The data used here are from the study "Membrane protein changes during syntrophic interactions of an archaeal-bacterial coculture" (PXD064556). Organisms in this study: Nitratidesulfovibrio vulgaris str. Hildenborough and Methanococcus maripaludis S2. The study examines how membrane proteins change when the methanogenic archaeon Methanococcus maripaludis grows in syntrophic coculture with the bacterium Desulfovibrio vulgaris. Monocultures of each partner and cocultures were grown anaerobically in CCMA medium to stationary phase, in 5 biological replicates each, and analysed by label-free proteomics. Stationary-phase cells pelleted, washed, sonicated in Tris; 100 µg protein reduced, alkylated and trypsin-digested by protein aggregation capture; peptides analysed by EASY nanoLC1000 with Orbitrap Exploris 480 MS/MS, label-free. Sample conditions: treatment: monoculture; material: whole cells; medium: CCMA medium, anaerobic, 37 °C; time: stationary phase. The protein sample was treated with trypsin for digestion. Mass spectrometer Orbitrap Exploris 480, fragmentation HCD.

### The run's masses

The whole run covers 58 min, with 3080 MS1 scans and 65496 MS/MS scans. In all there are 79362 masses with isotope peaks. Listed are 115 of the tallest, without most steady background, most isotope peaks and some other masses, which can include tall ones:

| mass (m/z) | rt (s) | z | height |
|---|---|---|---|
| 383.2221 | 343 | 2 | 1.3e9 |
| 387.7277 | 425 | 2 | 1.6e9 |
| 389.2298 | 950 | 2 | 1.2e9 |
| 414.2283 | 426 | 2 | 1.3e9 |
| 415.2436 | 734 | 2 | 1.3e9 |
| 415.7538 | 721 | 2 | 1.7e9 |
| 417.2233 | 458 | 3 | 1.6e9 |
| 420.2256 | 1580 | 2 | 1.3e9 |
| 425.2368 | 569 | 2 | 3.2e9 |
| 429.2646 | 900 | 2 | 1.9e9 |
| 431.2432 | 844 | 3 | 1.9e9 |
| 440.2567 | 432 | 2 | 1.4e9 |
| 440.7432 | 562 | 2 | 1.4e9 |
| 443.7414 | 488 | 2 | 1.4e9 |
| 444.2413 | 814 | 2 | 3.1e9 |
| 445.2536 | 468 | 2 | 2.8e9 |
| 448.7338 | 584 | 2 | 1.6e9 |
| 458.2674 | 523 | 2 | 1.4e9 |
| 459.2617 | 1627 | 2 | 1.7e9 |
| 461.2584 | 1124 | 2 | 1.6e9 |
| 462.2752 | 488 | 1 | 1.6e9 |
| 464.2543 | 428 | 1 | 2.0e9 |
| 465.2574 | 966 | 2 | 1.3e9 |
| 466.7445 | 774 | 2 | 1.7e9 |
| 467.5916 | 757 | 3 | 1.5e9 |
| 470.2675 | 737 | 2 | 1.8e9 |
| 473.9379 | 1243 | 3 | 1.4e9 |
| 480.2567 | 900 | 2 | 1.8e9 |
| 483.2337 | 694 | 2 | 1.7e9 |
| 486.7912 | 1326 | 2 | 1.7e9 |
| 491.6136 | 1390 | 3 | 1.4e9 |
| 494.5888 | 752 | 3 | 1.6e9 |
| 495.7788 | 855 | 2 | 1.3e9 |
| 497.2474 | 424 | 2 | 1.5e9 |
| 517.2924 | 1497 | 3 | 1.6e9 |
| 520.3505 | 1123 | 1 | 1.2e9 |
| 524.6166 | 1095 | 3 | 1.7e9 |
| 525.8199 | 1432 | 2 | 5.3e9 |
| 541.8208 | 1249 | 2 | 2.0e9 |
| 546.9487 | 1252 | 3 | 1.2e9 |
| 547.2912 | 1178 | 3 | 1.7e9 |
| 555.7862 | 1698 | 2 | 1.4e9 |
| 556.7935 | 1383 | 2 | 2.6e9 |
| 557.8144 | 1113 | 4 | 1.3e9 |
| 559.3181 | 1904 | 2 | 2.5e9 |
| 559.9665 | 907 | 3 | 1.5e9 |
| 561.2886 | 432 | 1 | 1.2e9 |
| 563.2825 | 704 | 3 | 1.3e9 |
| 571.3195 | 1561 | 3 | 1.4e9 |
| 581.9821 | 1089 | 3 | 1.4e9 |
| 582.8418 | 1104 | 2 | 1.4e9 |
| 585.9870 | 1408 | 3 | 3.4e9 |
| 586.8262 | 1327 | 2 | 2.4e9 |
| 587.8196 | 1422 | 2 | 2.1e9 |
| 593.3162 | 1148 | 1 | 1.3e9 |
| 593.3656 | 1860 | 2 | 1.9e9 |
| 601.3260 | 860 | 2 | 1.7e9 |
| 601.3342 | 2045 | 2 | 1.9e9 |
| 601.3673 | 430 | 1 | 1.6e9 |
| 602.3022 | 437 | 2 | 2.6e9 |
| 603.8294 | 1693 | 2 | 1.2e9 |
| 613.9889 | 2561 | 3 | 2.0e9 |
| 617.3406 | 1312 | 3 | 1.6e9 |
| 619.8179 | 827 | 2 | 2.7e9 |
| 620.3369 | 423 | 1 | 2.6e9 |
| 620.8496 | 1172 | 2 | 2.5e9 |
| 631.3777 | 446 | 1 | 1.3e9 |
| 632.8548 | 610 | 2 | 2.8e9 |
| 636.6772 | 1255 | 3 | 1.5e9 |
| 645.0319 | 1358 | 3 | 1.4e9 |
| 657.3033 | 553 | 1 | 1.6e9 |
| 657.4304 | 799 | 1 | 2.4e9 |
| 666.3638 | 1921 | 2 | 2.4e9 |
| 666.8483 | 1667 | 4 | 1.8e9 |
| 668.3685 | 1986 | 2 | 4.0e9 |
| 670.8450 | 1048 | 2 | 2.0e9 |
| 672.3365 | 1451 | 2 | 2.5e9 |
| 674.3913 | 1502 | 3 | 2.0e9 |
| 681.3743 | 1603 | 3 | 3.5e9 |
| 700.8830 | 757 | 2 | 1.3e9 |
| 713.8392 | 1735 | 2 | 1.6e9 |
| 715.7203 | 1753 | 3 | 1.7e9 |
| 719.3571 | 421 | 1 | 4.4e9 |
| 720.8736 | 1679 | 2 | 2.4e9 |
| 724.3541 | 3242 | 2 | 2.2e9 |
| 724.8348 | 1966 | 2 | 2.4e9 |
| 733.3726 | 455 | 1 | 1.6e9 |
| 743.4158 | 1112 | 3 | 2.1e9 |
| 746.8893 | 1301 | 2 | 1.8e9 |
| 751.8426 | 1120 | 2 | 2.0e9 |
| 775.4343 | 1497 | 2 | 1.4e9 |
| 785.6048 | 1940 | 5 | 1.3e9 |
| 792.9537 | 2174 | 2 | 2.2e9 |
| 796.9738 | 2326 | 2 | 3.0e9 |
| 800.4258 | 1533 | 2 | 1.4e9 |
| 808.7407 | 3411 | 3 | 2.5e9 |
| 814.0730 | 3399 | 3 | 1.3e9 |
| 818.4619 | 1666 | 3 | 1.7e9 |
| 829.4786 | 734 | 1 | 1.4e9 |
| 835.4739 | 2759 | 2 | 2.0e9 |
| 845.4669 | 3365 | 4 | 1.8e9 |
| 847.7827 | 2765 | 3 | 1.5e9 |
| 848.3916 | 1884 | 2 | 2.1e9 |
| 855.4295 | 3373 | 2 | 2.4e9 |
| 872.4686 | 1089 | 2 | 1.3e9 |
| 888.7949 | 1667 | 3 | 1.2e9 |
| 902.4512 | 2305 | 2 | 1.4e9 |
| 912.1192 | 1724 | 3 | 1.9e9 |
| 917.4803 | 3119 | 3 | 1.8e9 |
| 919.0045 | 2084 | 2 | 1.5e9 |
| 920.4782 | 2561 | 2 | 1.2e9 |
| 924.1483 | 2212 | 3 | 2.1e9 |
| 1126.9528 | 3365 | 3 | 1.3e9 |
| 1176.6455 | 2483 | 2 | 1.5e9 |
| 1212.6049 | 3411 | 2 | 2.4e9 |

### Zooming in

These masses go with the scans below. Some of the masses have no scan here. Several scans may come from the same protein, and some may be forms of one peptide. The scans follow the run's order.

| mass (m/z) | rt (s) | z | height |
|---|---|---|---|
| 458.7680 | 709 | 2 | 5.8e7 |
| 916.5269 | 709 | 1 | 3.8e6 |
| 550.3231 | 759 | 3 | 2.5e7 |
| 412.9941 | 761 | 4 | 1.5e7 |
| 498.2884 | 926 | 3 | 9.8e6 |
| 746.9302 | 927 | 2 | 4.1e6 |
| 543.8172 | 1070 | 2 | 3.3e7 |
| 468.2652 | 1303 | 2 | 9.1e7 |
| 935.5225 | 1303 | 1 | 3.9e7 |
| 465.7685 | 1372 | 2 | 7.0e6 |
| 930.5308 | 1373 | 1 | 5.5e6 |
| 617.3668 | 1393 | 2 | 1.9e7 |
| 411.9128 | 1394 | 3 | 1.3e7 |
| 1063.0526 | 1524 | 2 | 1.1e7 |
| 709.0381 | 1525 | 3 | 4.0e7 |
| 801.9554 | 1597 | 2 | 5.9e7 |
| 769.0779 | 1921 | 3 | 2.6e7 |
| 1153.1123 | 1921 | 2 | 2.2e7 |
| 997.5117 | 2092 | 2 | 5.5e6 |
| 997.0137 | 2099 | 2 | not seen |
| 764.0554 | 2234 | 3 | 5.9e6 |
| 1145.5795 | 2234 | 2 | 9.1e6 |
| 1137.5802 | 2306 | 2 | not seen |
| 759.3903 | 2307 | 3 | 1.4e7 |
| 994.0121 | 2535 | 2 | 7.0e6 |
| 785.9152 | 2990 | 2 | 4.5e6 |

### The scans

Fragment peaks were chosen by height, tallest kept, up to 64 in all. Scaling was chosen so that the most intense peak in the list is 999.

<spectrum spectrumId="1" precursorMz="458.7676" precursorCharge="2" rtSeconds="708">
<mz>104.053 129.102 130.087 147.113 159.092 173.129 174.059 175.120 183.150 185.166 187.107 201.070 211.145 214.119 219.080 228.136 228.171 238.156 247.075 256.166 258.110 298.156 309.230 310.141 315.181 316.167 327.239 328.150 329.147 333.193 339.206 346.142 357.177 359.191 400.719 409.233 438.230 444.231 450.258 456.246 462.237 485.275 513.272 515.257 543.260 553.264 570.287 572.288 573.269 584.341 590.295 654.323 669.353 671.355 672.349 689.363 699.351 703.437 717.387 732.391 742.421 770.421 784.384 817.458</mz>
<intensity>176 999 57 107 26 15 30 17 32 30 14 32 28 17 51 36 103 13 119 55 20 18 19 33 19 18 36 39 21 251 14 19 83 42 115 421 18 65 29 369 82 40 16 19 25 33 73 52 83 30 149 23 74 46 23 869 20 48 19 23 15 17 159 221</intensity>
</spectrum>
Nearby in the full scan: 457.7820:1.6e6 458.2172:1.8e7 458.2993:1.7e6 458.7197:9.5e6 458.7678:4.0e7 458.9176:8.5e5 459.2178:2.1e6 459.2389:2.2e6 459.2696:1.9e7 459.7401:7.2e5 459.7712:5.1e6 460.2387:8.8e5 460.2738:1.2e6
Matches:
  VKVQEWK (confidence 99%)
From: Translation initiation factor 2 subunit alpha (aIF2 alpha, Q6LWK2)
Peak assignments: y1-H2O (129.102), y1-NH3 (130.087), y1 (147.113), W immonium (159.092), b2-NH3 (211.145), VQ internal (228.136), b2 (228.171), QE internal (258.110), b3-H2O (309.230), y2-H2O (315.181), y2-NH3 (316.167), b3 (327.239), y2 (333.193), VQE internal (357.177), y6-NH3(2+) (400.719), y6(2+) (409.233), parent-NH3(2+) (450.258), y3 (462.237), KVQE internal (485.275), VQEW internal (543.260), y4-H2O (572.288), y4-NH3 (573.269), b5 (584.341), y4 (590.295), y5-H2O (671.355), y5 (689.363), a6 (742.421), b6 (770.421), y6 (817.458)
Likely also present: MDVNPPDK (2+), giving b2 (247.075), b3 (346.142), y3 (359.191), y4 (456.246), y5 (570.287), y6 (669.353), y7 (784.384)

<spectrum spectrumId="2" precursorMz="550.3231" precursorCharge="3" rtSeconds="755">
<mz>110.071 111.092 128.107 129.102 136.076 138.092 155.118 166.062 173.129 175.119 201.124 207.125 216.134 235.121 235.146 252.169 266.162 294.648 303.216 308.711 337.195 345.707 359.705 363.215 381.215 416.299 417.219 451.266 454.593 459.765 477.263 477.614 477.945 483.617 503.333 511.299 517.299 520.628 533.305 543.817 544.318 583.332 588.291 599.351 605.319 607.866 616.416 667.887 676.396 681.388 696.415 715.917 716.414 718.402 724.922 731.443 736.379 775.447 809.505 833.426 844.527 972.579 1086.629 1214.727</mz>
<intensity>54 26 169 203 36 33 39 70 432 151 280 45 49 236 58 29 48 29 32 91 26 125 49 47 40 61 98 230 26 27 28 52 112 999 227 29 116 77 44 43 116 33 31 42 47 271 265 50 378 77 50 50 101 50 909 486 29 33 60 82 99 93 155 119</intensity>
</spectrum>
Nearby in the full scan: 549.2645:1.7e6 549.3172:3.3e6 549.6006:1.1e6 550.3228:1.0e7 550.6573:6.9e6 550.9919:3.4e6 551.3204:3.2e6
Matches:
  VTPHKNQIDLSLKR (confidence 99%)
From: Translation initiation factor 2 subunit alpha (aIF2 alpha, Q6LWK2)
Peak assignments: H immonium (110.071), a2 (173.129), y1 (175.119), b2 (201.124), PH-CO internal (207.125), PH internal (235.121), y4(2+) (252.169), HK internal (266.162), y2 (303.216), y5(2+) (308.711), PHK internal (363.215), y3 (416.299), y11(3+) (451.266), b8(2+) (459.765), y12(3+) (483.617), y4 (503.333), y13(3+) (517.299), y9(2+) (543.817), parent-H2O(3+) (544.318), y10-NH3(2+) (599.351), PHKNQ internal (605.319), y10(2+) (607.866), y5 (616.416), y11-NH3(2+) (667.887), y11(2+) (676.396), y12-H2O(2+) (715.917), y12-NH3(2+) (716.414), PHKNQI internal (718.402), y12(2+) (724.922), y6 (731.443), y13(2+) (775.447), y7 (844.527), y8 (972.579), y9 (1086.629), y10 (1214.727)

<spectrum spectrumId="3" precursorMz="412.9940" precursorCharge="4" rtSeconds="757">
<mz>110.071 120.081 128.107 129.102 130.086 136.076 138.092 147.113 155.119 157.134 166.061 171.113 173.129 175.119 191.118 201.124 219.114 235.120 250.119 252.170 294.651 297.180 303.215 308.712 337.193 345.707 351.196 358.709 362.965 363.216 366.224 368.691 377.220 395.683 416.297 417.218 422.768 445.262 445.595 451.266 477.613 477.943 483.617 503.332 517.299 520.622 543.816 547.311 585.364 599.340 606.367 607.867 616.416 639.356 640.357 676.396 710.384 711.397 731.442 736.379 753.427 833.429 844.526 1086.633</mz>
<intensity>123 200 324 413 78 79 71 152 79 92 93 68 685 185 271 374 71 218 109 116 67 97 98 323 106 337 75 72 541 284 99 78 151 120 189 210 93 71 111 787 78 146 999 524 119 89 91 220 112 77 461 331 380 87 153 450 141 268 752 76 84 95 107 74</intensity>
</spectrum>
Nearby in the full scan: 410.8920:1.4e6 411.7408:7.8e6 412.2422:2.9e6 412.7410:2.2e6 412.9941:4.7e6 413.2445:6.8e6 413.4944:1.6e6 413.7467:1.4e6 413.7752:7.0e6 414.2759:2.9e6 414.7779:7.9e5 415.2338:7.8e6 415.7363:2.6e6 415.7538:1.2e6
The same neutral mass as scan 2, at another charge and at about the same time. Recurring here: scan 2's y7, y9, y9(2+), y10(2+), y11(2+), y11(3+), y12(3+) and y13(3+).
Matches:
  VTPHKNQIDLSLKR (confidence 99%)
From: Translation initiation factor 2 subunit alpha (aIF2 alpha, Q6LWK2)
Peak assignments: H immonium (110.071), a2 (173.129), y1 (175.119), b2 (201.124), PH internal (235.120), y4(2+) (252.170), y2 (303.215), y5(2+) (308.712), y12(4+) (362.965), PHK internal (363.216), y6(2+) (366.224), y3 (416.297), y7(2+) (422.768), y11(3+) (451.266), y12(3+) (483.617), y4 (503.332), y13(3+) (517.299), y9(2+) (543.816), y10(2+) (607.867), y5 (616.416), y11(2+) (676.396), y6 (731.442), y7 (844.526), y9 (1086.633)

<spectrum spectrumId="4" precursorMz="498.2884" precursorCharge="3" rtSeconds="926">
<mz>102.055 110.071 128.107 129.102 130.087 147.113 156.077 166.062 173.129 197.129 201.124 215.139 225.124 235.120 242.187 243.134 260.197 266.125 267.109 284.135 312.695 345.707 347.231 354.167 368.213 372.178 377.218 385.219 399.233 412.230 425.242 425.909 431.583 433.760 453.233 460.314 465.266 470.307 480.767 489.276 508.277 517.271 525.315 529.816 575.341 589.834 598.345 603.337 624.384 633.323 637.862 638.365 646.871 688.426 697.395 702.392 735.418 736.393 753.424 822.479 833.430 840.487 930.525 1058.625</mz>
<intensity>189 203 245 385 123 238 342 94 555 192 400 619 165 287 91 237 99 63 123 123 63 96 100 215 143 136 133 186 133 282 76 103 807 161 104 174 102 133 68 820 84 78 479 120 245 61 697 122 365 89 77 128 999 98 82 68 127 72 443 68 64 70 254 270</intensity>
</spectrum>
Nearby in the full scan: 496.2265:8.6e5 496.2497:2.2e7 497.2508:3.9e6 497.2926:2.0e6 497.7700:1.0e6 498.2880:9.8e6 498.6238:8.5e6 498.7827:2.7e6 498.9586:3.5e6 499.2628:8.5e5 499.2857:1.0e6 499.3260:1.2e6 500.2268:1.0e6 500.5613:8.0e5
Against scan 3, the neutral mass is about 156.10 Da lighter. Shared peaks include scan 3's b2. Shifted by that mass: scan 3's y2 to 147.113 (y1 here), y3 to 260.197 (y2 here), y4 to 347.231 (y3 here), y5 to 460.314 (y4 here), y6 to 575.341 (y5 here).
Matches:
  VTPHKNQIDLSLK (confidence 99%)
From: Translation initiation factor 2 subunit alpha (aIF2 alpha, Q6LWK2)
Peak assignments: H immonium (110.071), y1-H2O (129.102), y1-NH3 (130.087), y1 (147.113), a2 (173.129), b2 (201.124), y2-H2O (242.187), y2 (260.197), y3 (347.231), y10(3+) (399.233), y11(3+) (431.583), y4 (460.314), y12(3+) (465.266), b9(2+) (517.271), y9(2+) (529.816), y5 (575.341), y10-NH3(2+) (589.834), y10(2+) (598.345), y11-H2O(2+) (637.862), y11(2+) (646.871), y6 (688.426), y12(2+) (697.395), y8 (930.525), y9 (1058.625)

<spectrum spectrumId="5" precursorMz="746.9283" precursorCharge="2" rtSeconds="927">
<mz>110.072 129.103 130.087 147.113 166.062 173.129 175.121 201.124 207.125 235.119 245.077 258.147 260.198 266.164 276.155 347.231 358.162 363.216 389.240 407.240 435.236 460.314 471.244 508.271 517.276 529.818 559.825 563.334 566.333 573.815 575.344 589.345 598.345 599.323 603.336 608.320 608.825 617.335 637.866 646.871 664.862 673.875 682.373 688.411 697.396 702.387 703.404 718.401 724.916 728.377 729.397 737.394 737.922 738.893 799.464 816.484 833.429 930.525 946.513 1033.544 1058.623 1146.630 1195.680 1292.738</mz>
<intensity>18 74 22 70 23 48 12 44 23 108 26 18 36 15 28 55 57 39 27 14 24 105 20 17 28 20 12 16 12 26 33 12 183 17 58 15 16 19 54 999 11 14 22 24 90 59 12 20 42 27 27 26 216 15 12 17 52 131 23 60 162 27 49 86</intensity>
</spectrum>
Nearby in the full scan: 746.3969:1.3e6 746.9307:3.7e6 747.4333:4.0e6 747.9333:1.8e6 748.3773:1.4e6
The same neutral mass as scan 4, in a different charge state and at about the same time. Shared peaks include scan 4's y4, y5, y8, y9, y9(2+), y10(2+), y11(2+) and y12(2+).
Matches:
  VTPHKNQIDLSLK (confidence 99%)
From: Translation initiation factor 2 subunit alpha (aIF2 alpha, Q6LWK2)
Peak assignments: H immonium (110.072), y1-H2O (129.103), y1-NH3 (130.087), y1 (147.113), a2 (173.129), b2 (201.124), PH-CO internal (207.125), PH internal (235.119), y2 (260.198), HK internal (266.164), y3 (347.231), PHK internal (363.216), a4 (407.240), b4 (435.236), y4 (460.314), b9-H2O(2+) (508.271), b9(2+) (517.276), y9(2+) (529.818), b5 (563.334), b10(2+) (573.815), y5 (575.344), y10-H2O(2+) (589.345), y10(2+) (598.345), b11-NH3(2+) (608.825), b11(2+) (617.335), y11-H2O(2+) (637.866), y11(2+) (646.871), b12(2+) (673.875), y12(2+) (697.396), PHKNQI internal (718.401), parent-H2O(2+) (737.922), y7-NH3 (799.464), y7 (816.484), y8 (930.525), b9 (1033.544), y9 (1058.623), b10 (1146.630), y10 (1195.680), y11 (1292.738)

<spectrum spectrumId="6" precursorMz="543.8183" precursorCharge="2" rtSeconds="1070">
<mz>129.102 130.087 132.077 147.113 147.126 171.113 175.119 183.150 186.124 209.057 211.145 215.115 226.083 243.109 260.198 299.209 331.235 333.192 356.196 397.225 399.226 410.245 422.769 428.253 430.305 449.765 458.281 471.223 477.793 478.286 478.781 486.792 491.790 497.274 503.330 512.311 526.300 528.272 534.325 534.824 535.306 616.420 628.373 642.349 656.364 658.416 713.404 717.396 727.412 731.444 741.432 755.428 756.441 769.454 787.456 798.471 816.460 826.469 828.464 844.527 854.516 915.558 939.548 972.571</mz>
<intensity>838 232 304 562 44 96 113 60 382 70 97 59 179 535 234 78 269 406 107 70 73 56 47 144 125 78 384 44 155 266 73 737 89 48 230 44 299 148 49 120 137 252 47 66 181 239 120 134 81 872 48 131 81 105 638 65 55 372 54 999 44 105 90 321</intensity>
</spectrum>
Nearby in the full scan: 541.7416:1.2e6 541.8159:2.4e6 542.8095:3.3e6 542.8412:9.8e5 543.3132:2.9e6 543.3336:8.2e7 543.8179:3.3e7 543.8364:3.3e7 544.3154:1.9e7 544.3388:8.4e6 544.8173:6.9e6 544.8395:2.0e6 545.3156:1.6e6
Compared with scan 3, the neutral mass is about 562.32 Da lighter. Shared peaks include that scan's y1, y4, y5, y6, y7 and y7(2+).
Matches:
  NQIDLSLKR (confidence 99%)
From: Translation initiation factor 2 subunit alpha (aIF2 alpha, Q6LWK2)
Peak assignments: y1 (175.119), a2 (215.115), b2-NH3 (226.083), b2 (243.109), b3 (356.196), y7(2+) (422.769), b4 (471.223), y8-H2O(2+) (477.793), y8-NH3(2+) (478.286), y8(2+) (486.792), y4 (503.330), parent-NH3(2+) (535.306), y5 (616.420), y6 (731.444), y7 (844.527), y8 (972.571)
Likely also present: LGKEDIVAIK (2+), giving y1 (147.113), b2 (171.113), y2 (260.198), b3 (299.209), y3 (331.235), b4 (428.253), y4 (430.305), b6 (656.364), y6 (658.416), b7 (755.428), y7 (787.456), b8 (826.469), y8 (915.558), b9 (939.548)

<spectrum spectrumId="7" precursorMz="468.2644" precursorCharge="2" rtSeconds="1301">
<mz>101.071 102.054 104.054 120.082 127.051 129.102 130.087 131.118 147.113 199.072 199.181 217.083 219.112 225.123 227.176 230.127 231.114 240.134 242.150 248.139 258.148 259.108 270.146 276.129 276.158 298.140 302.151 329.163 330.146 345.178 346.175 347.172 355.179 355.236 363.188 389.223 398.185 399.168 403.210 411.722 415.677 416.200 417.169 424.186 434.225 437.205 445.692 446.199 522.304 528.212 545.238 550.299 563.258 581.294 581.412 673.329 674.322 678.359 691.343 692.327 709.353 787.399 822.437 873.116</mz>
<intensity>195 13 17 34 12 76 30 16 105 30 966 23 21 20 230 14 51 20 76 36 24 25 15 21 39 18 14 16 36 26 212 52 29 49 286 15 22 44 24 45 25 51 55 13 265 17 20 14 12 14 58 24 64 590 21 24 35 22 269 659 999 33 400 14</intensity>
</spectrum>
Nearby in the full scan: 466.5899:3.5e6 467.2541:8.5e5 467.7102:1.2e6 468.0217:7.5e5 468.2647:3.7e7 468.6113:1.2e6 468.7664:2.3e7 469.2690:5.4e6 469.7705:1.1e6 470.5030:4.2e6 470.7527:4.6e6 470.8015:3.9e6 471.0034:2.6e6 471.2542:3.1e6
Matches:
  LLQFASEK (confidence 99%)
From: Translation initiation factor 2 subunit alpha (aIF2 alpha, Q6LWK2)
Peak assignments: Q immonium (101.071), E immonium (102.054), F immonium (120.082), y1-H2O (129.102), y1-NH3 (130.087), y1 (147.113), SE-H2O internal (199.072), a2 (199.181), SE internal (217.083), FA internal (219.112), b2 (227.176), LQ internal (242.150), y2-H2O (258.148), y2 (276.158), y3-H2O (345.178), y6-H2O(2+) (346.175), QFA internal (347.172), y6(2+) (355.179), b3 (355.236), y3 (363.188), y7-NH3(2+) (403.210), y7(2+) (411.722), y4 (434.225), y5 (581.294), y6-H2O (691.343), y6-NH3 (692.327), y6 (709.353), y7 (822.437)

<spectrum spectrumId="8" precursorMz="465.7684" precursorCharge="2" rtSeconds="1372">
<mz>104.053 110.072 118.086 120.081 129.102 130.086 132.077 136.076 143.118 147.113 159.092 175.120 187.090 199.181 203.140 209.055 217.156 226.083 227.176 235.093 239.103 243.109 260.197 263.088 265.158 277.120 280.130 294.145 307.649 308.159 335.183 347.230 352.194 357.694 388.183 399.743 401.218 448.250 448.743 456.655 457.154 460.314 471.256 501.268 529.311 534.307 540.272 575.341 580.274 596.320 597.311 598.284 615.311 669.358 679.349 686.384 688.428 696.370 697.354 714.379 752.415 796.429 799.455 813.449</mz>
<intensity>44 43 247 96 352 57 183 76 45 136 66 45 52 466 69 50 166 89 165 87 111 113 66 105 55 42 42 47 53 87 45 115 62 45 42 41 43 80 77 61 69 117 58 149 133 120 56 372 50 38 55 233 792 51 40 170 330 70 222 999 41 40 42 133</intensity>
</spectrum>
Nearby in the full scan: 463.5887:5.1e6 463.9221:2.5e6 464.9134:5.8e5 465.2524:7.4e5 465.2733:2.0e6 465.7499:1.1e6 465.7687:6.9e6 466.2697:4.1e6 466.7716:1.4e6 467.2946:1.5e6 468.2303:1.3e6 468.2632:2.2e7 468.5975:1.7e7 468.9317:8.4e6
Relative to scan 6, this peptide measures about 156.10 Da lighter. Shared peaks include that scan's b2. Shifted by that mass: that scan's y4 to 347.230 (y3 here), y5 to 460.314 (y4 here), y6 to 575.341 (y5 here), y7 to 688.428 (y6 here).
Matches:
  NQIDLSLK (confidence 99%)
From: Translation initiation factor 2 subunit alpha (aIF2 alpha, Q6LWK2)
Peak assignments: y1-H2O (129.102), y1-NH3 (130.086), y1 (147.113), b2-NH3 (226.083), b2 (243.109), y2 (260.197), y3 (347.230), y7-H2O(2+) (399.743), y4 (460.314), y5 (575.341), y6 (688.428), y7-NH3 (799.455)

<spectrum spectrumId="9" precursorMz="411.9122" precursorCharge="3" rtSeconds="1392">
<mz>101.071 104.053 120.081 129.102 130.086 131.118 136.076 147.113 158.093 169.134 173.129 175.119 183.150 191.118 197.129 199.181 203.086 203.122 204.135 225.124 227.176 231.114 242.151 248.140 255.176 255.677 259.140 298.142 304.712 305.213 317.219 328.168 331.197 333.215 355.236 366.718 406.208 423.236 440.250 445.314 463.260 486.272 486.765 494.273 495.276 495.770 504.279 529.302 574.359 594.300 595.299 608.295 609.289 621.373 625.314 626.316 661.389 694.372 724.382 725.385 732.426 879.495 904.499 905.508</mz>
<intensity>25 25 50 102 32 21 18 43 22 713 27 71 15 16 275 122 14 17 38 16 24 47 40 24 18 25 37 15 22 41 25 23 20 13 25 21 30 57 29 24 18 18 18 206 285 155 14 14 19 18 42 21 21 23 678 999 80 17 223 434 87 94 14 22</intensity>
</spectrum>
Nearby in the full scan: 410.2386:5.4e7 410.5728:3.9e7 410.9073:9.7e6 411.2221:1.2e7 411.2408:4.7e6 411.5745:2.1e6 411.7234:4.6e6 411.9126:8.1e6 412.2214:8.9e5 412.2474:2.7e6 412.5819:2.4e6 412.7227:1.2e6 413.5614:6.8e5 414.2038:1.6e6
Against scan 7, the neutral mass is about 298.20 Da heavier. The peaks in common include scan 7's b2, b3 and y1. Moved by the same mass, divided by the ion's charge: that scan's y2 to 574.359 (y5 here), y3 to 661.389 (y6 here), y4 to 732.426 (y7 here), y5 to 879.495 (y8 here), y6(2+) to 504.279 (y9(2+) here).
Matches:
  LLQFASEKLGK (confidence 99%)
From: Translation initiation factor 2 subunit alpha (aIF2 alpha, Q6LWK2)
Peak assignments: Q immonium (101.071), F immonium (120.081), y1-H2O (129.102), y1-NH3 (130.086), y1 (147.113), a2 (199.181), y2 (204.135), b2 (227.176), y3 (317.219), y6(2+) (331.197), b3 (355.236), y7(2+) (366.718), y8(2+) (440.250), y4 (445.314), y9-H2O(2+) (495.276), y9-NH3(2+) (495.770), y9(2+) (504.279), y5 (574.359), y6 (661.389), y7 (732.426), y8 (879.495)

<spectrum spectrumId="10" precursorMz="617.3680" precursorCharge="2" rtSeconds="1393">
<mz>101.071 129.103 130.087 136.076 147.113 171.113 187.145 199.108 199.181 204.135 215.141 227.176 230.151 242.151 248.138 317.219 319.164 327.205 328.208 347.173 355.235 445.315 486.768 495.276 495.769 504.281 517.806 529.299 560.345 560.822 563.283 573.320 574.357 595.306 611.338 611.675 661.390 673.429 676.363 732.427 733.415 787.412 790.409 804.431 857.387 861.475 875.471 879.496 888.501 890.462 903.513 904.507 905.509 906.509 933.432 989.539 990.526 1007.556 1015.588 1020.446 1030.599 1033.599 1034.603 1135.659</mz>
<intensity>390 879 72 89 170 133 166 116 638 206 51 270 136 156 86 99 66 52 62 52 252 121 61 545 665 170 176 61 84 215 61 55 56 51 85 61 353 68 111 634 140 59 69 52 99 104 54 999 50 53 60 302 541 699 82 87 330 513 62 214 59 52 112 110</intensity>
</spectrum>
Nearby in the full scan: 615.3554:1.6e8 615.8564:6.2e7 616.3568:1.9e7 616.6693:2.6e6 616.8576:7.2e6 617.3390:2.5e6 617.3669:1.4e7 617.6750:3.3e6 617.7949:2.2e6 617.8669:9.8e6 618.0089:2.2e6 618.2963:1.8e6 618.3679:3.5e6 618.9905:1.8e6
Same neutral mass as scan 9, in a different charge state and at about the same time. The peaks in common include that scan's y2, y3, y4, y5, y6, y7, y8 and y9(2+).
Matches:
  LLQFASEKLGK (confidence 99%)
From: Translation initiation factor 2 subunit alpha (aIF2 alpha, Q6LWK2)
Peak assignments: Q immonium (101.071), y1-H2O (129.103), y1-NH3 (130.087), y1 (147.113), LG internal (171.113), a2 (199.181), y2 (204.135), b2 (227.176), LQ internal (242.151), y3 (317.219), QFA internal (347.173), b3 (355.235), y4 (445.315), y9-H2O(2+) (495.276), y9-NH3(2+) (495.769), y9(2+) (504.281), y10(2+) (560.822), y5 (574.357), y6 (661.390), y7 (732.427), y8 (879.496), y9-H2O (989.539), y9-NH3 (990.526), y9 (1007.556), b9 (1030.599)

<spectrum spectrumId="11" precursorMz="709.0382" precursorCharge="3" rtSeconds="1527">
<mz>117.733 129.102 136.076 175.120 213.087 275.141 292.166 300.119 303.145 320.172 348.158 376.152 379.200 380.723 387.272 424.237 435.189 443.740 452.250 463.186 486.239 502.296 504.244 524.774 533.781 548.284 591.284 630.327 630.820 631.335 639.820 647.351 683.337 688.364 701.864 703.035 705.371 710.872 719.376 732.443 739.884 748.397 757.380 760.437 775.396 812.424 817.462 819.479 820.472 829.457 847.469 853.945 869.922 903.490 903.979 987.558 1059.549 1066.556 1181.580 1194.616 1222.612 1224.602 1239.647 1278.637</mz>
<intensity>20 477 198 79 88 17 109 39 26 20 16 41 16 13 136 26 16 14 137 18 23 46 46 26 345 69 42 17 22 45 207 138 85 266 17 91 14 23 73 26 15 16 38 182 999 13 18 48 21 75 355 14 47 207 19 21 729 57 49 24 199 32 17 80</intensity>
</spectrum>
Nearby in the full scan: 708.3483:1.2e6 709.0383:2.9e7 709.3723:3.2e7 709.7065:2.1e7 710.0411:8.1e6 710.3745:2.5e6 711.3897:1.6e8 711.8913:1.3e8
Matches:
  YRVEVLSPDYKSGEDVLR (confidence 99%)
From: Translation initiation factor 2 subunit alpha (aIF2 alpha, Q6LWK2)
Peak assignments: Y immonium (136.076), y1 (175.120), PD internal (213.087), YK internal (292.166), SPD internal (300.119), b2-NH3 (303.145), b2 (320.172), PDY internal (376.152), y7-H2O(2+) (379.200), b6(2+) (380.723), y3 (387.272), b7(2+) (424.237), y8-NH3(2+) (443.740), y8(2+) (452.250), SPDY internal (463.186), y4 (502.296), PDYK internal (504.244), y9-H2O(2+) (524.774), y9(2+) (533.781), b4 (548.284), b5-NH3 (630.327), y11-H2O(2+) (630.820), y11(2+) (639.820), b5 (647.351), y12(2+) (683.337), y6 (688.364), parent-H2O(3+) (703.035), b12(2+) (719.376), a6 (732.443), y13(2+) (739.884), y7-H2O (757.380), b6 (760.437), y7 (775.396), a7 (819.479), b7-H2O (829.457), b7 (847.469), b15(2+) (869.922), y8 (903.490), b9 (1059.549), y9 (1066.556), y10 (1181.580), a10 (1194.616), b10 (1222.612), y11 (1278.637)

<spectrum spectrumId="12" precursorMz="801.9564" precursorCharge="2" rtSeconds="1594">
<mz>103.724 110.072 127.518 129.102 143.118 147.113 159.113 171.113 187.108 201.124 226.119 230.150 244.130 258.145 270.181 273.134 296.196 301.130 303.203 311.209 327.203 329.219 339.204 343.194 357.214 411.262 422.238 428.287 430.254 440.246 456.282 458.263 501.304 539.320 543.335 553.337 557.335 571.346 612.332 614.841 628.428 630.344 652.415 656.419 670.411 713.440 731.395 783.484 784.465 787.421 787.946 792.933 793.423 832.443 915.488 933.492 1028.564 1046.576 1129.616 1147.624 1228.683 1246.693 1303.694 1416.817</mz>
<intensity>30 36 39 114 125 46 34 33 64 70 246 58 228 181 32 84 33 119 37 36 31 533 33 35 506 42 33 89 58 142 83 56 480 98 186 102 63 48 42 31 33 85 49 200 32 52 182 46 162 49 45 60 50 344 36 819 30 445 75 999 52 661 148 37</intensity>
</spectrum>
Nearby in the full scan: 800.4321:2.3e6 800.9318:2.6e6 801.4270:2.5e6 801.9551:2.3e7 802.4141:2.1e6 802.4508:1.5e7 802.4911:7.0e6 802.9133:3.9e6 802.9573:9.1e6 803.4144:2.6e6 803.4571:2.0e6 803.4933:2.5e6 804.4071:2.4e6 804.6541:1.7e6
Matches:
  VSGIVTLTTTEPTGVK (confidence 99%)
From: Translation initiation factor 2 subunit alpha (aIF2 alpha, Q6LWK2)
Peak assignments: y1-H2O (129.102), GI-CO internal (143.118), y1 (147.113), a2 (159.113), GI internal (171.113), b2 (187.108), VT internal (201.124), b3-H2O (226.119), b3 (244.130), SGI internal (258.145), GIV internal (270.181), y3 (303.203), a4 (329.219), b4-H2O (339.204), b4 (357.214), a5 (428.287), b5 (456.282), y5 (501.304), b6-H2O (539.320), b6 (557.335), y6-H2O (612.332), y12-H2O(2+) (614.841), y6 (630.344), b7 (670.411), y7 (731.395), y8 (832.443), y9-H2O (915.488), y9 (933.492), y10-H2O (1028.564), y10 (1046.576), y11-H2O (1129.616), y11 (1147.624), y12-H2O (1228.683), y12 (1246.693)

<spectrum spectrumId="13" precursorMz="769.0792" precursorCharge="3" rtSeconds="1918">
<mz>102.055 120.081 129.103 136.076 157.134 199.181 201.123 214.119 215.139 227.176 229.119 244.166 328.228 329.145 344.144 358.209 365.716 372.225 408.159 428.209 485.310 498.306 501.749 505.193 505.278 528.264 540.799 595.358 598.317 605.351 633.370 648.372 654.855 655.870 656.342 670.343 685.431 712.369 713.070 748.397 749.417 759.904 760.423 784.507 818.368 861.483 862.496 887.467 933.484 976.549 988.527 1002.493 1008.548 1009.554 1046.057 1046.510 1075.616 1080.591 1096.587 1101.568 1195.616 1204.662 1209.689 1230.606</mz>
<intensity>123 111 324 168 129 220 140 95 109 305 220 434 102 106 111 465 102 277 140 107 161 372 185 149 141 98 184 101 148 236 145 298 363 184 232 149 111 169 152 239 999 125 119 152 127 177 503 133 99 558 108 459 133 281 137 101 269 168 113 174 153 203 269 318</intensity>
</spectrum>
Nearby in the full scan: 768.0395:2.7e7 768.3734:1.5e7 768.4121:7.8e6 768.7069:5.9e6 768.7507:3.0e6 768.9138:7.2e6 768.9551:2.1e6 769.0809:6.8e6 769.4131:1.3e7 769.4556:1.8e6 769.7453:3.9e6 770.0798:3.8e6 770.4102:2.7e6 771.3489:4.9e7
Matches:
  ALKANPYEDVEVNITYIGAPK (confidence 99%)
From: Translation initiation factor 2 subunit alpha (aIF2 alpha, Q6LWK2)
Peak assignments: E immonium (102.055), y1-H2O (129.103), Y immonium (136.076), a2 (157.134), VN internal (214.119), IT internal (215.139), y2 (244.166), EDV internal (344.144), y4 (372.225), y5 (485.310), b5 (498.306), b9(2+) (501.749), PYED internal (505.193), b6 (595.358), y6 (648.372), y7 (749.417), b8 (887.467), y9 (976.549), b9 (1002.493), y10 (1075.616), b10 (1101.568), y11 (1204.662), b11 (1230.606)
Likely also present: LDLDAFIDKTQTR (2+), giving b2 (229.119), y4 (505.278), b5 (528.264), y5 (633.370), y6 (748.397), y7 (861.483), y8 (1008.548)

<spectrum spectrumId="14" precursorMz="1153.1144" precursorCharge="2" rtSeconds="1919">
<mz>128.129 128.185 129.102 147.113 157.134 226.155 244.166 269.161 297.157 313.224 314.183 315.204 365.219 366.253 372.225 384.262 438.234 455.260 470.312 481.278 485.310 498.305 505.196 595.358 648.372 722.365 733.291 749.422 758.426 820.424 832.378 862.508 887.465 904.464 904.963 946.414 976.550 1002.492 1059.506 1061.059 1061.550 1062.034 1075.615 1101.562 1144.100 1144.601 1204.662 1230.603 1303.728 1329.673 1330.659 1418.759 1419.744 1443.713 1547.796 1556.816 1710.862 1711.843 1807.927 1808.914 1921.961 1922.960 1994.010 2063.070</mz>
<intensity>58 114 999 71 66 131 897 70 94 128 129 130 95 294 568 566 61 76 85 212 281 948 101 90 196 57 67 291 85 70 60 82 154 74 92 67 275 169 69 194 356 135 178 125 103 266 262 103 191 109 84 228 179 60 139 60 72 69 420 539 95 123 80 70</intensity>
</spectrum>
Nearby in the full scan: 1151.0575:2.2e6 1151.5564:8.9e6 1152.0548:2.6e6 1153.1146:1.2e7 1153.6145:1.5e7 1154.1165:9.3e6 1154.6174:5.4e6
Same neutral mass as scan 13, in a different charge state and at about the same time. The peaks in common include scan 13's y2, y4, y5, y6, y7, y9, y10 and y11.
Matches:
  ALKANPYEDVEVNITYIGAPK (confidence 99%)
From: Translation initiation factor 2 subunit alpha (aIF2 alpha, Q6LWK2)
Peak assignments: y1-H2O (129.102), y1 (147.113), a2 (157.134), y2-H2O (226.155), y2 (244.166), b3 (313.224), KAN internal (314.183), y3 (315.204), b4-H2O (366.253), y4 (372.225), b4 (384.262), a5 (470.312), b5-NH3 (481.278), y5 (485.310), b5 (498.305), PYED internal (505.196), b6 (595.358), y6 (648.372), b13(2+) (722.365), y7 (749.422), b7 (758.426), b15-H2O(2+) (820.424), y8 (862.508), b8 (887.465), y16(2+) (904.464), y16(2+) M+1 (904.963), y9 (976.550), b9 (1002.492), y19(2+) (1061.059), y10 (1075.615), b10 (1101.562), parent-H2O(2+) (1144.100), parent-NH3(2+) (1144.601), y11 (1204.662), b11 (1230.603), y12 (1303.728), b12 (1329.673), y13 (1418.759), b13 (1443.713), y14 (1547.796), y15 (1710.862), y16 (1807.927), y17 (1921.961), y17 M+1 (1922.960)

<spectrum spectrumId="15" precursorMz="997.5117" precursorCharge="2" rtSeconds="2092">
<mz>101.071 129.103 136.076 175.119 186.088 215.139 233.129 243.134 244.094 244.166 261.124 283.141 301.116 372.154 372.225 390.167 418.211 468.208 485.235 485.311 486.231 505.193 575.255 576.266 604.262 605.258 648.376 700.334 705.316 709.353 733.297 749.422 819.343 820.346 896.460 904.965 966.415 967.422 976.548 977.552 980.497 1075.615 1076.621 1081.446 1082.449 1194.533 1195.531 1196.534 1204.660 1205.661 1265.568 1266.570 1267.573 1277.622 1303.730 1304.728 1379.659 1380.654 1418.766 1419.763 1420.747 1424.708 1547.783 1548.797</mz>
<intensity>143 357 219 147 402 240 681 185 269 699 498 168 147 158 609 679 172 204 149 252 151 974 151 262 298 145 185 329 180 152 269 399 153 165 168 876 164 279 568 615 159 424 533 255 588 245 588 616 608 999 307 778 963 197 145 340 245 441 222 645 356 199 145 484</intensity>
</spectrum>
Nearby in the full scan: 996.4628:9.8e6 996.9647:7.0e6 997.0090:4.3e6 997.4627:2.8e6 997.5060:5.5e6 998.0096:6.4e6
Matches:
  ANPYEDVEVNITYIGAPK isolated at M+1 (confidence 99%)
From: Translation initiation factor 2 subunit alpha (aIF2 alpha, Q6LWK2)
Peak assignments: y1-H2O (129.103), Y immonium (136.076), b2 (186.088), y2 (244.166), b3 (283.141), PYE-H2O internal (372.154), y4 (372.225), PYE internal (390.167), y5 (485.311), PYED internal (505.193), b5 (575.255), PYEDV internal (604.262), y6 (648.376), y7 (749.422), y9 (976.548), y9 M+1 (977.552), y10 (1075.615), y10 M+1 (1076.621), y11 (1204.660), y11 M+1 (1205.661), y12 (1303.730), y12 M+1 (1304.728), y13 (1418.766), y13 M+1 (1419.763), y14 (1547.783), y14 M+1 (1548.797)

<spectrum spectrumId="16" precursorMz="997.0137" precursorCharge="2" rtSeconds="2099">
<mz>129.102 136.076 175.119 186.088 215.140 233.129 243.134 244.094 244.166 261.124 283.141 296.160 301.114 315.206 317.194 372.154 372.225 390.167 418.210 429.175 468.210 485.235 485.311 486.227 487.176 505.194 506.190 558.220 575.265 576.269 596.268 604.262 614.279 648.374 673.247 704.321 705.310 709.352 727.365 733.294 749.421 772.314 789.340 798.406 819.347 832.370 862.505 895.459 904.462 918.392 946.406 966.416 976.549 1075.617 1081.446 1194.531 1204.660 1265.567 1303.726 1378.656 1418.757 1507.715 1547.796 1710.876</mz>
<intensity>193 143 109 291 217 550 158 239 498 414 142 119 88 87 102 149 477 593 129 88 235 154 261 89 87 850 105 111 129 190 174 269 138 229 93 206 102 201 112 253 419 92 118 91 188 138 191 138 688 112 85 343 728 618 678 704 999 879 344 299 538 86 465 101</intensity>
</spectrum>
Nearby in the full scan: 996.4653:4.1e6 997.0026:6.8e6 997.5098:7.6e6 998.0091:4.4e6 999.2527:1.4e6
Relative to scan 14, the neutral mass is about 312.20 Da lighter. Shared peaks include that scan's y9, y10, y11, y12, y13, y14, y15 and y16(2+). Moved by the same mass: scan 14's b11 to 918.392 (b8 here).
Matches:
  ANPYEDVEVNITYIGAPK (confidence 90%)
From: Translation initiation factor 2 subunit alpha (aIF2 alpha, Q6LWK2)
Peak assignments: y1-H2O (129.102), Y immonium (136.076), b2 (186.088), IT internal (215.140), PY-CO internal (233.129), y2 (244.166), PY internal (261.124), b3 (283.141), y3 (315.206), PYE-H2O internal (372.154), y4 (372.225), PYE internal (390.167), b4-NH3 (429.175), y5 (485.311), PYED internal (505.194), b5-NH3 (558.220), PYEDV internal (604.262), y6 (648.374), b6-NH3 (673.247), y7 (749.421), b7-NH3 (772.314), b7 (789.340), y8 (862.505), y16-H2O(2+) (895.459), y16(2+) (904.462), b8 (918.392), y9 (976.549), y10 (1075.617), y11 (1204.660), y12 (1303.726), y13 (1418.757), y14 (1547.796), y15 (1710.876)
Likely also present: ELAGDQLALDFDEEEAAR (2+), giving y1 (175.119), b2 (243.134), y3 (317.194), b6 (614.279), y6 (704.321), b7 (727.365), b8 (798.406), y7 (819.347), y8 (966.416), y9 (1081.446), y10 (1194.531), y11 (1265.567), y12 (1378.656)

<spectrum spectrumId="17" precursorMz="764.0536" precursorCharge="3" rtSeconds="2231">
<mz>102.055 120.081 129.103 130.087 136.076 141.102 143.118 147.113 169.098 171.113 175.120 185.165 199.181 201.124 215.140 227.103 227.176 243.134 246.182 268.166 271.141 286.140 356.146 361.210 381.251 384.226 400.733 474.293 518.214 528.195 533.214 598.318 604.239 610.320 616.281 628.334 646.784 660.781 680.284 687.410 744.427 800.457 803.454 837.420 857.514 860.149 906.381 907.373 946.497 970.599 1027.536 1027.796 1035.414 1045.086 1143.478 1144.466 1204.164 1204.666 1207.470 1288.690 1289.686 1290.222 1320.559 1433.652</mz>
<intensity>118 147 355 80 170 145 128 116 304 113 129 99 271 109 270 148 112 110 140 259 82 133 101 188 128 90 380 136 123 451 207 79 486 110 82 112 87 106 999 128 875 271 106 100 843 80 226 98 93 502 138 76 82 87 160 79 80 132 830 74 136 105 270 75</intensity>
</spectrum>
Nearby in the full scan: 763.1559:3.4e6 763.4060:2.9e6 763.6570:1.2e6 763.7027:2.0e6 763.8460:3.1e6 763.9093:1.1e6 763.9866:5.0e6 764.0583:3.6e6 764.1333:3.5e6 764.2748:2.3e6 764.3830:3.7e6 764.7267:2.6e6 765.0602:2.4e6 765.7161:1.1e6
Matches:
  M[Oxidation]RNDFPEEGDIIIGNVIDVK (confidence 99%)
From: Translation initiation factor 2 subunit alpha (aIF2 alpha, Q6LWK2)
Peak assignments: E immonium (102.055), F immonium (120.081), y1-H2O (129.103), y1-NH3 (130.087), IG-CO internal (143.118), y1 (147.113), IG internal (171.113), II-CO internal (199.181), PE internal (227.103), II internal (227.176), y2 (246.182), GNV internal (271.141), GDI internal (286.140), PEE internal (356.146), y3 (361.210), IGNV internal (384.226), y4 (474.293), b8(2+) (518.214), PEEGD internal (528.195), b4 (533.214), b10(2+) (604.239), b11(2+) (660.781), b5 (680.284), y6 (687.410), y7 (744.427), y8 (857.514), b7 (906.381), y9 (970.599), b10-CH4SO (1143.478), b10 (1207.470), b11 (1320.559), b12 (1433.652)

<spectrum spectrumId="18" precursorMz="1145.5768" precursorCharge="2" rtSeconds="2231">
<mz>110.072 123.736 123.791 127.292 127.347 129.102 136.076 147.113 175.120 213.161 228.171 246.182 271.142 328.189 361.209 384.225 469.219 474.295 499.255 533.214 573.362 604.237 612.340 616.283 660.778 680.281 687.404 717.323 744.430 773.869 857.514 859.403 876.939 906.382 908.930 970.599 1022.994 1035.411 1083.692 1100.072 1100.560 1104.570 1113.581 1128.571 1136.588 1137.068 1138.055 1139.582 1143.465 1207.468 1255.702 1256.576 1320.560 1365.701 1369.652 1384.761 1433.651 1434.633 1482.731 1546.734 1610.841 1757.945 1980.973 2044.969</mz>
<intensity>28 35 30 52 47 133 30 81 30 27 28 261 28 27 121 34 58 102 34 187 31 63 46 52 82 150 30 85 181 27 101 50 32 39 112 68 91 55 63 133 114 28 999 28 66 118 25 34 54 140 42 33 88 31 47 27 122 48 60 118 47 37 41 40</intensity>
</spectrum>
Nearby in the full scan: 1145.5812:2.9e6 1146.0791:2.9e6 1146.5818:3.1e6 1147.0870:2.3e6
The same neutral mass as scan 17, at another charge and at about the same time. Recurring here: that scan's y1, y2, y3, y4, y6, y7, y8 and y9.
Matches:
  M[Oxidation]RNDFPEEGDIIIGNVIDVK (confidence 99%)
From: Translation initiation factor 2 subunit alpha (aIF2 alpha, Q6LWK2)
Peak assignments: y1-H2O (129.102), y1 (147.113), VI internal (213.161), y2-H2O (228.171), y2 (246.182), GNV internal (271.142), VID internal (328.189), y3 (361.209), IGNV internal (384.225), b4-CH4SO (469.219), y4 (474.295), b4 (533.214), y5 (573.362), b10(2+) (604.237), b5-CH4SO (616.283), b11(2+) (660.778), b5 (680.281), y6 (687.404), b12(2+) (717.323), y7 (744.430), b13(2+) (773.869), y8 (857.514), b15(2+) (859.403), b7 (906.382), b16(2+) (908.930), y9 (970.599), b18(2+) (1022.994), b8 (1035.411), y10 (1083.692), parent-CH4SO(2+) (1113.581), parent-H2O(2+) (1136.588), parent-NH3(2+) (1137.068), b10-CH4SO (1143.465), b10 (1207.468), y12 (1255.702), b11 (1320.560), y13 (1384.761), b12 (1433.651), b13-CH4SO (1482.731), b13 (1546.734), y15 (1610.841), y16 (1757.945), b18-CH4SO (1980.973), b18 (2044.969)

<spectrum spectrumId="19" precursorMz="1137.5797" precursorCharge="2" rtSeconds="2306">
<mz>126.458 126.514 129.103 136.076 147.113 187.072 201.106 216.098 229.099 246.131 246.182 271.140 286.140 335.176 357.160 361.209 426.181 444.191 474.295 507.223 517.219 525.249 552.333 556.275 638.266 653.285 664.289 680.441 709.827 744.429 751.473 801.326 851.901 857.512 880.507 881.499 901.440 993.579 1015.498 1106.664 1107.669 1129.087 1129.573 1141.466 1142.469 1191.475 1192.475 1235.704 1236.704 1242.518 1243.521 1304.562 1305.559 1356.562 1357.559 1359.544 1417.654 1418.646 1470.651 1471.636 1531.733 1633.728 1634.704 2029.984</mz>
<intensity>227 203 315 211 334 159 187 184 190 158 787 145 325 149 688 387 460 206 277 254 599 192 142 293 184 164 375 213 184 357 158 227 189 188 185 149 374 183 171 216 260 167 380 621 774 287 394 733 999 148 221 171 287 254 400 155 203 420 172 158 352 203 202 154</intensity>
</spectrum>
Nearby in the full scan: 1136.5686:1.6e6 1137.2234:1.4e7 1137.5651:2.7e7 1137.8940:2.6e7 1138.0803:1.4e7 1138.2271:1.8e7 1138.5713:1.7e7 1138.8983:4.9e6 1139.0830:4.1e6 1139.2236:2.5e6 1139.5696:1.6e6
Compared with scan 17, this peptide measures about 15.99 Da lighter. Shared peaks include scan 17's y1, y2, y3, y4, y7 and y8. Moved by the same mass: scan 17's b4 to 517.219, b5 to 664.289, b10 to 1191.475, b11 to 1304.562, b12 to 1417.654.
Matches:
  MRNDFPEEGDIIIGNVIDVK (confidence 99%)
From: Translation initiation factor 2 subunit alpha (aIF2 alpha, Q6LWK2)
Peak assignments: y1-H2O (129.103), y1 (147.113), y2 (246.182), GNV internal (271.140), y3 (361.209), y4 (474.295), b4 (517.219), b5 (664.289), y7 (744.429), y8 (857.512), b10 (1191.475), b10 M+1 (1192.475), b11 (1304.562), b12 (1417.654)
Likely also present: DAVAQAKPVLLEPMQSVYINTPQDYMGDGMK (3+), giving b2 (187.072), b3 (286.140), y3 (335.176), y5 (507.223), b6 (556.275), y6 (638.266), y7 (801.326), b10 (993.579), b11 (1106.664), y10 (1141.466), b12 (1235.704), y11 (1242.518), y12 (1356.562)

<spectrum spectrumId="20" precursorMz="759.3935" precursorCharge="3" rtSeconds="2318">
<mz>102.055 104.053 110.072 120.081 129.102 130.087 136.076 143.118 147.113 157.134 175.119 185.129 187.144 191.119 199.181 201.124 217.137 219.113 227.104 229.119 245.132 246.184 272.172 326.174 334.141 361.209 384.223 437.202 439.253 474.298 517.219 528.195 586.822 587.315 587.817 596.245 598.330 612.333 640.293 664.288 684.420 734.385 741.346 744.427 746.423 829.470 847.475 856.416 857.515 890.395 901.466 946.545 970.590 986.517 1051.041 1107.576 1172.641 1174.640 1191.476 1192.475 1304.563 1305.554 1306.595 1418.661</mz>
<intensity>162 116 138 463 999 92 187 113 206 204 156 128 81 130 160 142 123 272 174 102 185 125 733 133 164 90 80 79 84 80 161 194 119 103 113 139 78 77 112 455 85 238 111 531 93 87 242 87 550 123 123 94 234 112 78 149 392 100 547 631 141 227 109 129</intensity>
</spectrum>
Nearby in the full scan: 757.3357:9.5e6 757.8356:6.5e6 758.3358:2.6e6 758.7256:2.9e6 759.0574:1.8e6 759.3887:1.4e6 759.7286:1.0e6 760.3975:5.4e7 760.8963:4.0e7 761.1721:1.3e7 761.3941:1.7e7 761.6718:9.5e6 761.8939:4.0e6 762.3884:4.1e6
Matches:
  MRNDFPEEGDIIIGNVIDVK isolated at M+2 (confidence 99%)
From: Translation initiation factor 2 subunit alpha (aIF2 alpha, Q6LWK2)
Peak assignments: E immonium (102.055), M immonium (104.053), F immonium (120.081), y1-H2O (129.102), y1-NH3 (130.087), y1 (147.113), y2 (246.184), y3 (361.209), IGNV internal (384.223), y4 (474.298), b4 (517.219), PEEGD internal (528.195), b10(2+) (596.245), b5 (664.288), y7 (744.427), y8 (857.515), b7 (890.395), y9 (970.590), b10 (1191.476), b10 M+1 (1192.475), b11 (1304.563)

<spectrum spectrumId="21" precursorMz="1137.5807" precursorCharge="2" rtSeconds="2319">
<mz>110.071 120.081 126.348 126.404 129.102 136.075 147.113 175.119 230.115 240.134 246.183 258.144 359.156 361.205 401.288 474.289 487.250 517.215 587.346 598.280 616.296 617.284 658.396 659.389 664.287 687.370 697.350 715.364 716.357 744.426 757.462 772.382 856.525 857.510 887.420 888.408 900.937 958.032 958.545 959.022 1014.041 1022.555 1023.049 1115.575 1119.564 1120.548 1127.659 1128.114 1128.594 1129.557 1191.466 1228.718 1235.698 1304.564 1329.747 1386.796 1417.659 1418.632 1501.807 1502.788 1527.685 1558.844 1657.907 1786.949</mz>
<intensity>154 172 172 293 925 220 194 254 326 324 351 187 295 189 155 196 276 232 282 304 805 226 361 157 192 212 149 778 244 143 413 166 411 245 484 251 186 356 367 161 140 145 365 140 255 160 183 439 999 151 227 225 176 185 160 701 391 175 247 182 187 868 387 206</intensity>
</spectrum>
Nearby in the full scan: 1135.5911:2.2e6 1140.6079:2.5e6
The same precursor as scan 19 and at about the same time. The peaks in common include that scan's b11, b12, y1, y2, y3, y4, y7 and y8.
Matches:
  MRNDFPEEGDIIIGNVIDVK (confidence 99%)
From: Translation initiation factor 2 subunit alpha (aIF2 alpha, Q6LWK2)
Peak assignments: F immonium (120.081), y1-H2O (129.102), y1 (147.113), y2 (246.183), y3 (361.205), y4 (474.289), b4 (517.215), b5 (664.287), y7 (744.426), y8 (857.510), b16(2+) (900.937), b10 (1191.466), b11 (1304.564), b12 (1417.659)

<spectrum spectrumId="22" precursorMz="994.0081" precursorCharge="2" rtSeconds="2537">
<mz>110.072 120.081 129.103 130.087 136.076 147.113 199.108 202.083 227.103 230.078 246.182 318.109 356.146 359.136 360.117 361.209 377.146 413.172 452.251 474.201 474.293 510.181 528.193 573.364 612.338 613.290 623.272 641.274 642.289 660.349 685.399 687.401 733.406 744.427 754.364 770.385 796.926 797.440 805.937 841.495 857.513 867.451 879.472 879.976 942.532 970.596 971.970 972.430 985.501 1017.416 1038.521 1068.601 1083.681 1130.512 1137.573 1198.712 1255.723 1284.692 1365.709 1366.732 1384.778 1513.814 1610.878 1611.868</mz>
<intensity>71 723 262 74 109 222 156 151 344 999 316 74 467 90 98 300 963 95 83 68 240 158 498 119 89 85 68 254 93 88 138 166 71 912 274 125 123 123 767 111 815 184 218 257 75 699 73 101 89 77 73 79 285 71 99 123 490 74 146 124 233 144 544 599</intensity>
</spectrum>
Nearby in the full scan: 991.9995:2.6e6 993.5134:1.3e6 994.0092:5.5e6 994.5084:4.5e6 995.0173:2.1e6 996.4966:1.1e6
Against scan 19, the neutral mass is about 287.14 Da lighter. Shared peaks include scan 19's y1, y2, y3, y4, y7 and y8. Shifted by that mass: that scan's b4 to 230.078 (b2 here), b5 to 377.146 (b3 here), b11 to 1017.416 (b9 here), b12 to 1130.512 (b10 here).
Matches:
  NDFPEEGDIIIGNVIDVK (confidence 99%)
From: Translation initiation factor 2 subunit alpha (aIF2 alpha, Q6LWK2)
Peak assignments: F immonium (120.081), y1-H2O (129.103), y1-NH3 (130.087), y1 (147.113), PE-CO internal (199.108), a2 (202.083), PE internal (227.103), b2 (230.078), y2 (246.182), PEE internal (356.146), b3-H2O (359.136), b3-NH3 (360.117), y3 (361.209), b3 (377.146), b4 (474.201), y4 (474.293), PEEGD internal (528.193), y5 (573.364), y6 (687.401), y7 (744.427), y15-H2O(2+) (796.926), y15(2+) (805.937), y8 (857.513), y16(2+) (879.472), y16(2+) M+1 (879.976), y9 (970.596), parent-NH3(2+) (985.501), b9 (1017.416), y10 (1083.681), b10 (1130.512), y11 (1198.712), y12 (1255.723), y13 (1384.778), y14 (1513.814), y15 (1610.878), y15 M+1 (1611.868)

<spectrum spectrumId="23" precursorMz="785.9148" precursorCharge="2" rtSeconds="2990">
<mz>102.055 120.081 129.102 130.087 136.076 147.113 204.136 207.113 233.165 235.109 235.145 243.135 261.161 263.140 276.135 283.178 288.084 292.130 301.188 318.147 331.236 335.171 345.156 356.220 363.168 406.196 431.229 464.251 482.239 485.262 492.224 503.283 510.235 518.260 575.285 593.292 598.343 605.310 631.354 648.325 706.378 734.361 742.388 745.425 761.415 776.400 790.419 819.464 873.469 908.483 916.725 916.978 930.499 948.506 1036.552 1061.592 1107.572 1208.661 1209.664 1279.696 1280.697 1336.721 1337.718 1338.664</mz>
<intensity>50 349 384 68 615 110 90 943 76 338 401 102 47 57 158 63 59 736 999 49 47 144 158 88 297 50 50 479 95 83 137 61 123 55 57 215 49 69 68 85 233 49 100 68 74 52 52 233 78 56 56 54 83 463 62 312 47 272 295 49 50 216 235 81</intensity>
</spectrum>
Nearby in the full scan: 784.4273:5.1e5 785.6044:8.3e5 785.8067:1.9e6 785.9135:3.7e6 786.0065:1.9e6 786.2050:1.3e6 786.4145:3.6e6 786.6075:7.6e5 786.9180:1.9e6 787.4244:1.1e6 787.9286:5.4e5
Matches:
  SFGAFIELLEYPGK (confidence 99%)
From: Translation initiation factor 2 subunit alpha (aIF2 alpha, Q6LWK2)
Peak assignments: E immonium (102.055), F immonium (120.081), y1-H2O (129.102), y1-NH3 (130.087), Y immonium (136.076), y1 (147.113), y2 (204.136), a2 (207.113), FI-CO internal (233.165), b2 (235.109), IE internal (243.135), FI internal (261.161), FGA internal (276.135), y3-H2O (283.178), b3 (292.130), y3 (301.188), YPG internal (318.147), a4 (335.171), b4-H2O (345.156), IEL internal (356.220), b4 (363.168), LEY internal (406.196), y4 (464.251), a5 (482.239), ELLE internal (485.262), b5-H2O (492.224), b5 (510.235), y5-H2O (575.285), y5 (593.292), b6-H2O (605.310), y11-H2O(2+) (631.354), y6 (706.378), b7-H2O (734.361), y13(2+) (742.388), y7 (819.464), y8-H2O (930.499), y8 (948.506), y9 (1061.592), b10 (1107.572), y10 (1208.661), y10 M+1 (1209.664), y11 (1279.696), y11 M+1 (1280.697), y12 (1336.721), y12 M+1 (1337.718)

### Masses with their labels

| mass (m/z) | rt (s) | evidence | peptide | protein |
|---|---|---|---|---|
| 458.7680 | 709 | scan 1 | VKVQEWK | aIF2 alpha |
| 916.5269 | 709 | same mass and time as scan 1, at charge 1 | VKVQEWK | aIF2 alpha |
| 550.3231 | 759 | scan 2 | VTPHKNQIDLSLKR | aIF2 alpha |
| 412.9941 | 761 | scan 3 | VTPHKNQIDLSLKR | aIF2 alpha |
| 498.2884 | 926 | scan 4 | VTPHKNQIDLSLK | aIF2 alpha |
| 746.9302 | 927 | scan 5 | VTPHKNQIDLSLK | aIF2 alpha |
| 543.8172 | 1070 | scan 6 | NQIDLSLKR | aIF2 alpha |
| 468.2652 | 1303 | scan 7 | LLQFASEK | aIF2 alpha |
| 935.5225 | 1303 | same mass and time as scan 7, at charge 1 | LLQFASEK | aIF2 alpha |
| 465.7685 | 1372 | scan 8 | NQIDLSLK | aIF2 alpha |
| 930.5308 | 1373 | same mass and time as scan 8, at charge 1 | NQIDLSLK | aIF2 alpha |
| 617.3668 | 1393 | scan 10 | LLQFASEKLGK | aIF2 alpha |
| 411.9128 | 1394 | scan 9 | LLQFASEKLGK | aIF2 alpha |
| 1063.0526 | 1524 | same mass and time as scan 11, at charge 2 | YRVEVLSPDYKSGEDVLR | aIF2 alpha |
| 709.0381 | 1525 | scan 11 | YRVEVLSPDYKSGEDVLR | aIF2 alpha |
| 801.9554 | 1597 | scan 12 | VSGIVTLTTTEPTGVK | aIF2 alpha |
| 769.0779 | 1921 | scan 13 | ALKANPYEDVEVNITYIGAPK | aIF2 alpha |
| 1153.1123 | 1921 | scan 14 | ALKANPYEDVEVNITYIGAPK | aIF2 alpha |
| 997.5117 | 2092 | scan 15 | ANPYEDVEVNITYIGAPK isolated at M+1 | aIF2 alpha |
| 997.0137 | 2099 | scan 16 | ANPYEDVEVNITYIGAPK | aIF2 alpha |
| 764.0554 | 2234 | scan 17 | M[Oxidation]RNDFPEEGDIIIGNVIDVK | aIF2 alpha |
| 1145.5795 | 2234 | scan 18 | M[Oxidation]RNDFPEEGDIIIGNVIDVK | aIF2 alpha |
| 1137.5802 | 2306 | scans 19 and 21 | MRNDFPEEGDIIIGNVIDVK | aIF2 alpha |
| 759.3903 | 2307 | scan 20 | MRNDFPEEGDIIIGNVIDVK isolated at M+2 | aIF2 alpha |
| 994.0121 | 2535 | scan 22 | NDFPEEGDIIIGNVIDVK | aIF2 alpha |
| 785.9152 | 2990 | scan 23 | SFGAFIELLEYPGK | aIF2 alpha |

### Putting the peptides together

- Scans 1, 2, 3, 4, 5, 6, 7, 8, 9, 10, 11, 12, 13, 14, 15, 16, 17, 18, 19, 20, 21, 22 and 23: 14 peptides of Translation initiation factor 2 subunit alpha (aIF2 alpha, Q6LWK2). These scans cover residues 1-34, 68-81, 89-95, 103-113, 178-193 and 202-240 of its 265 residues.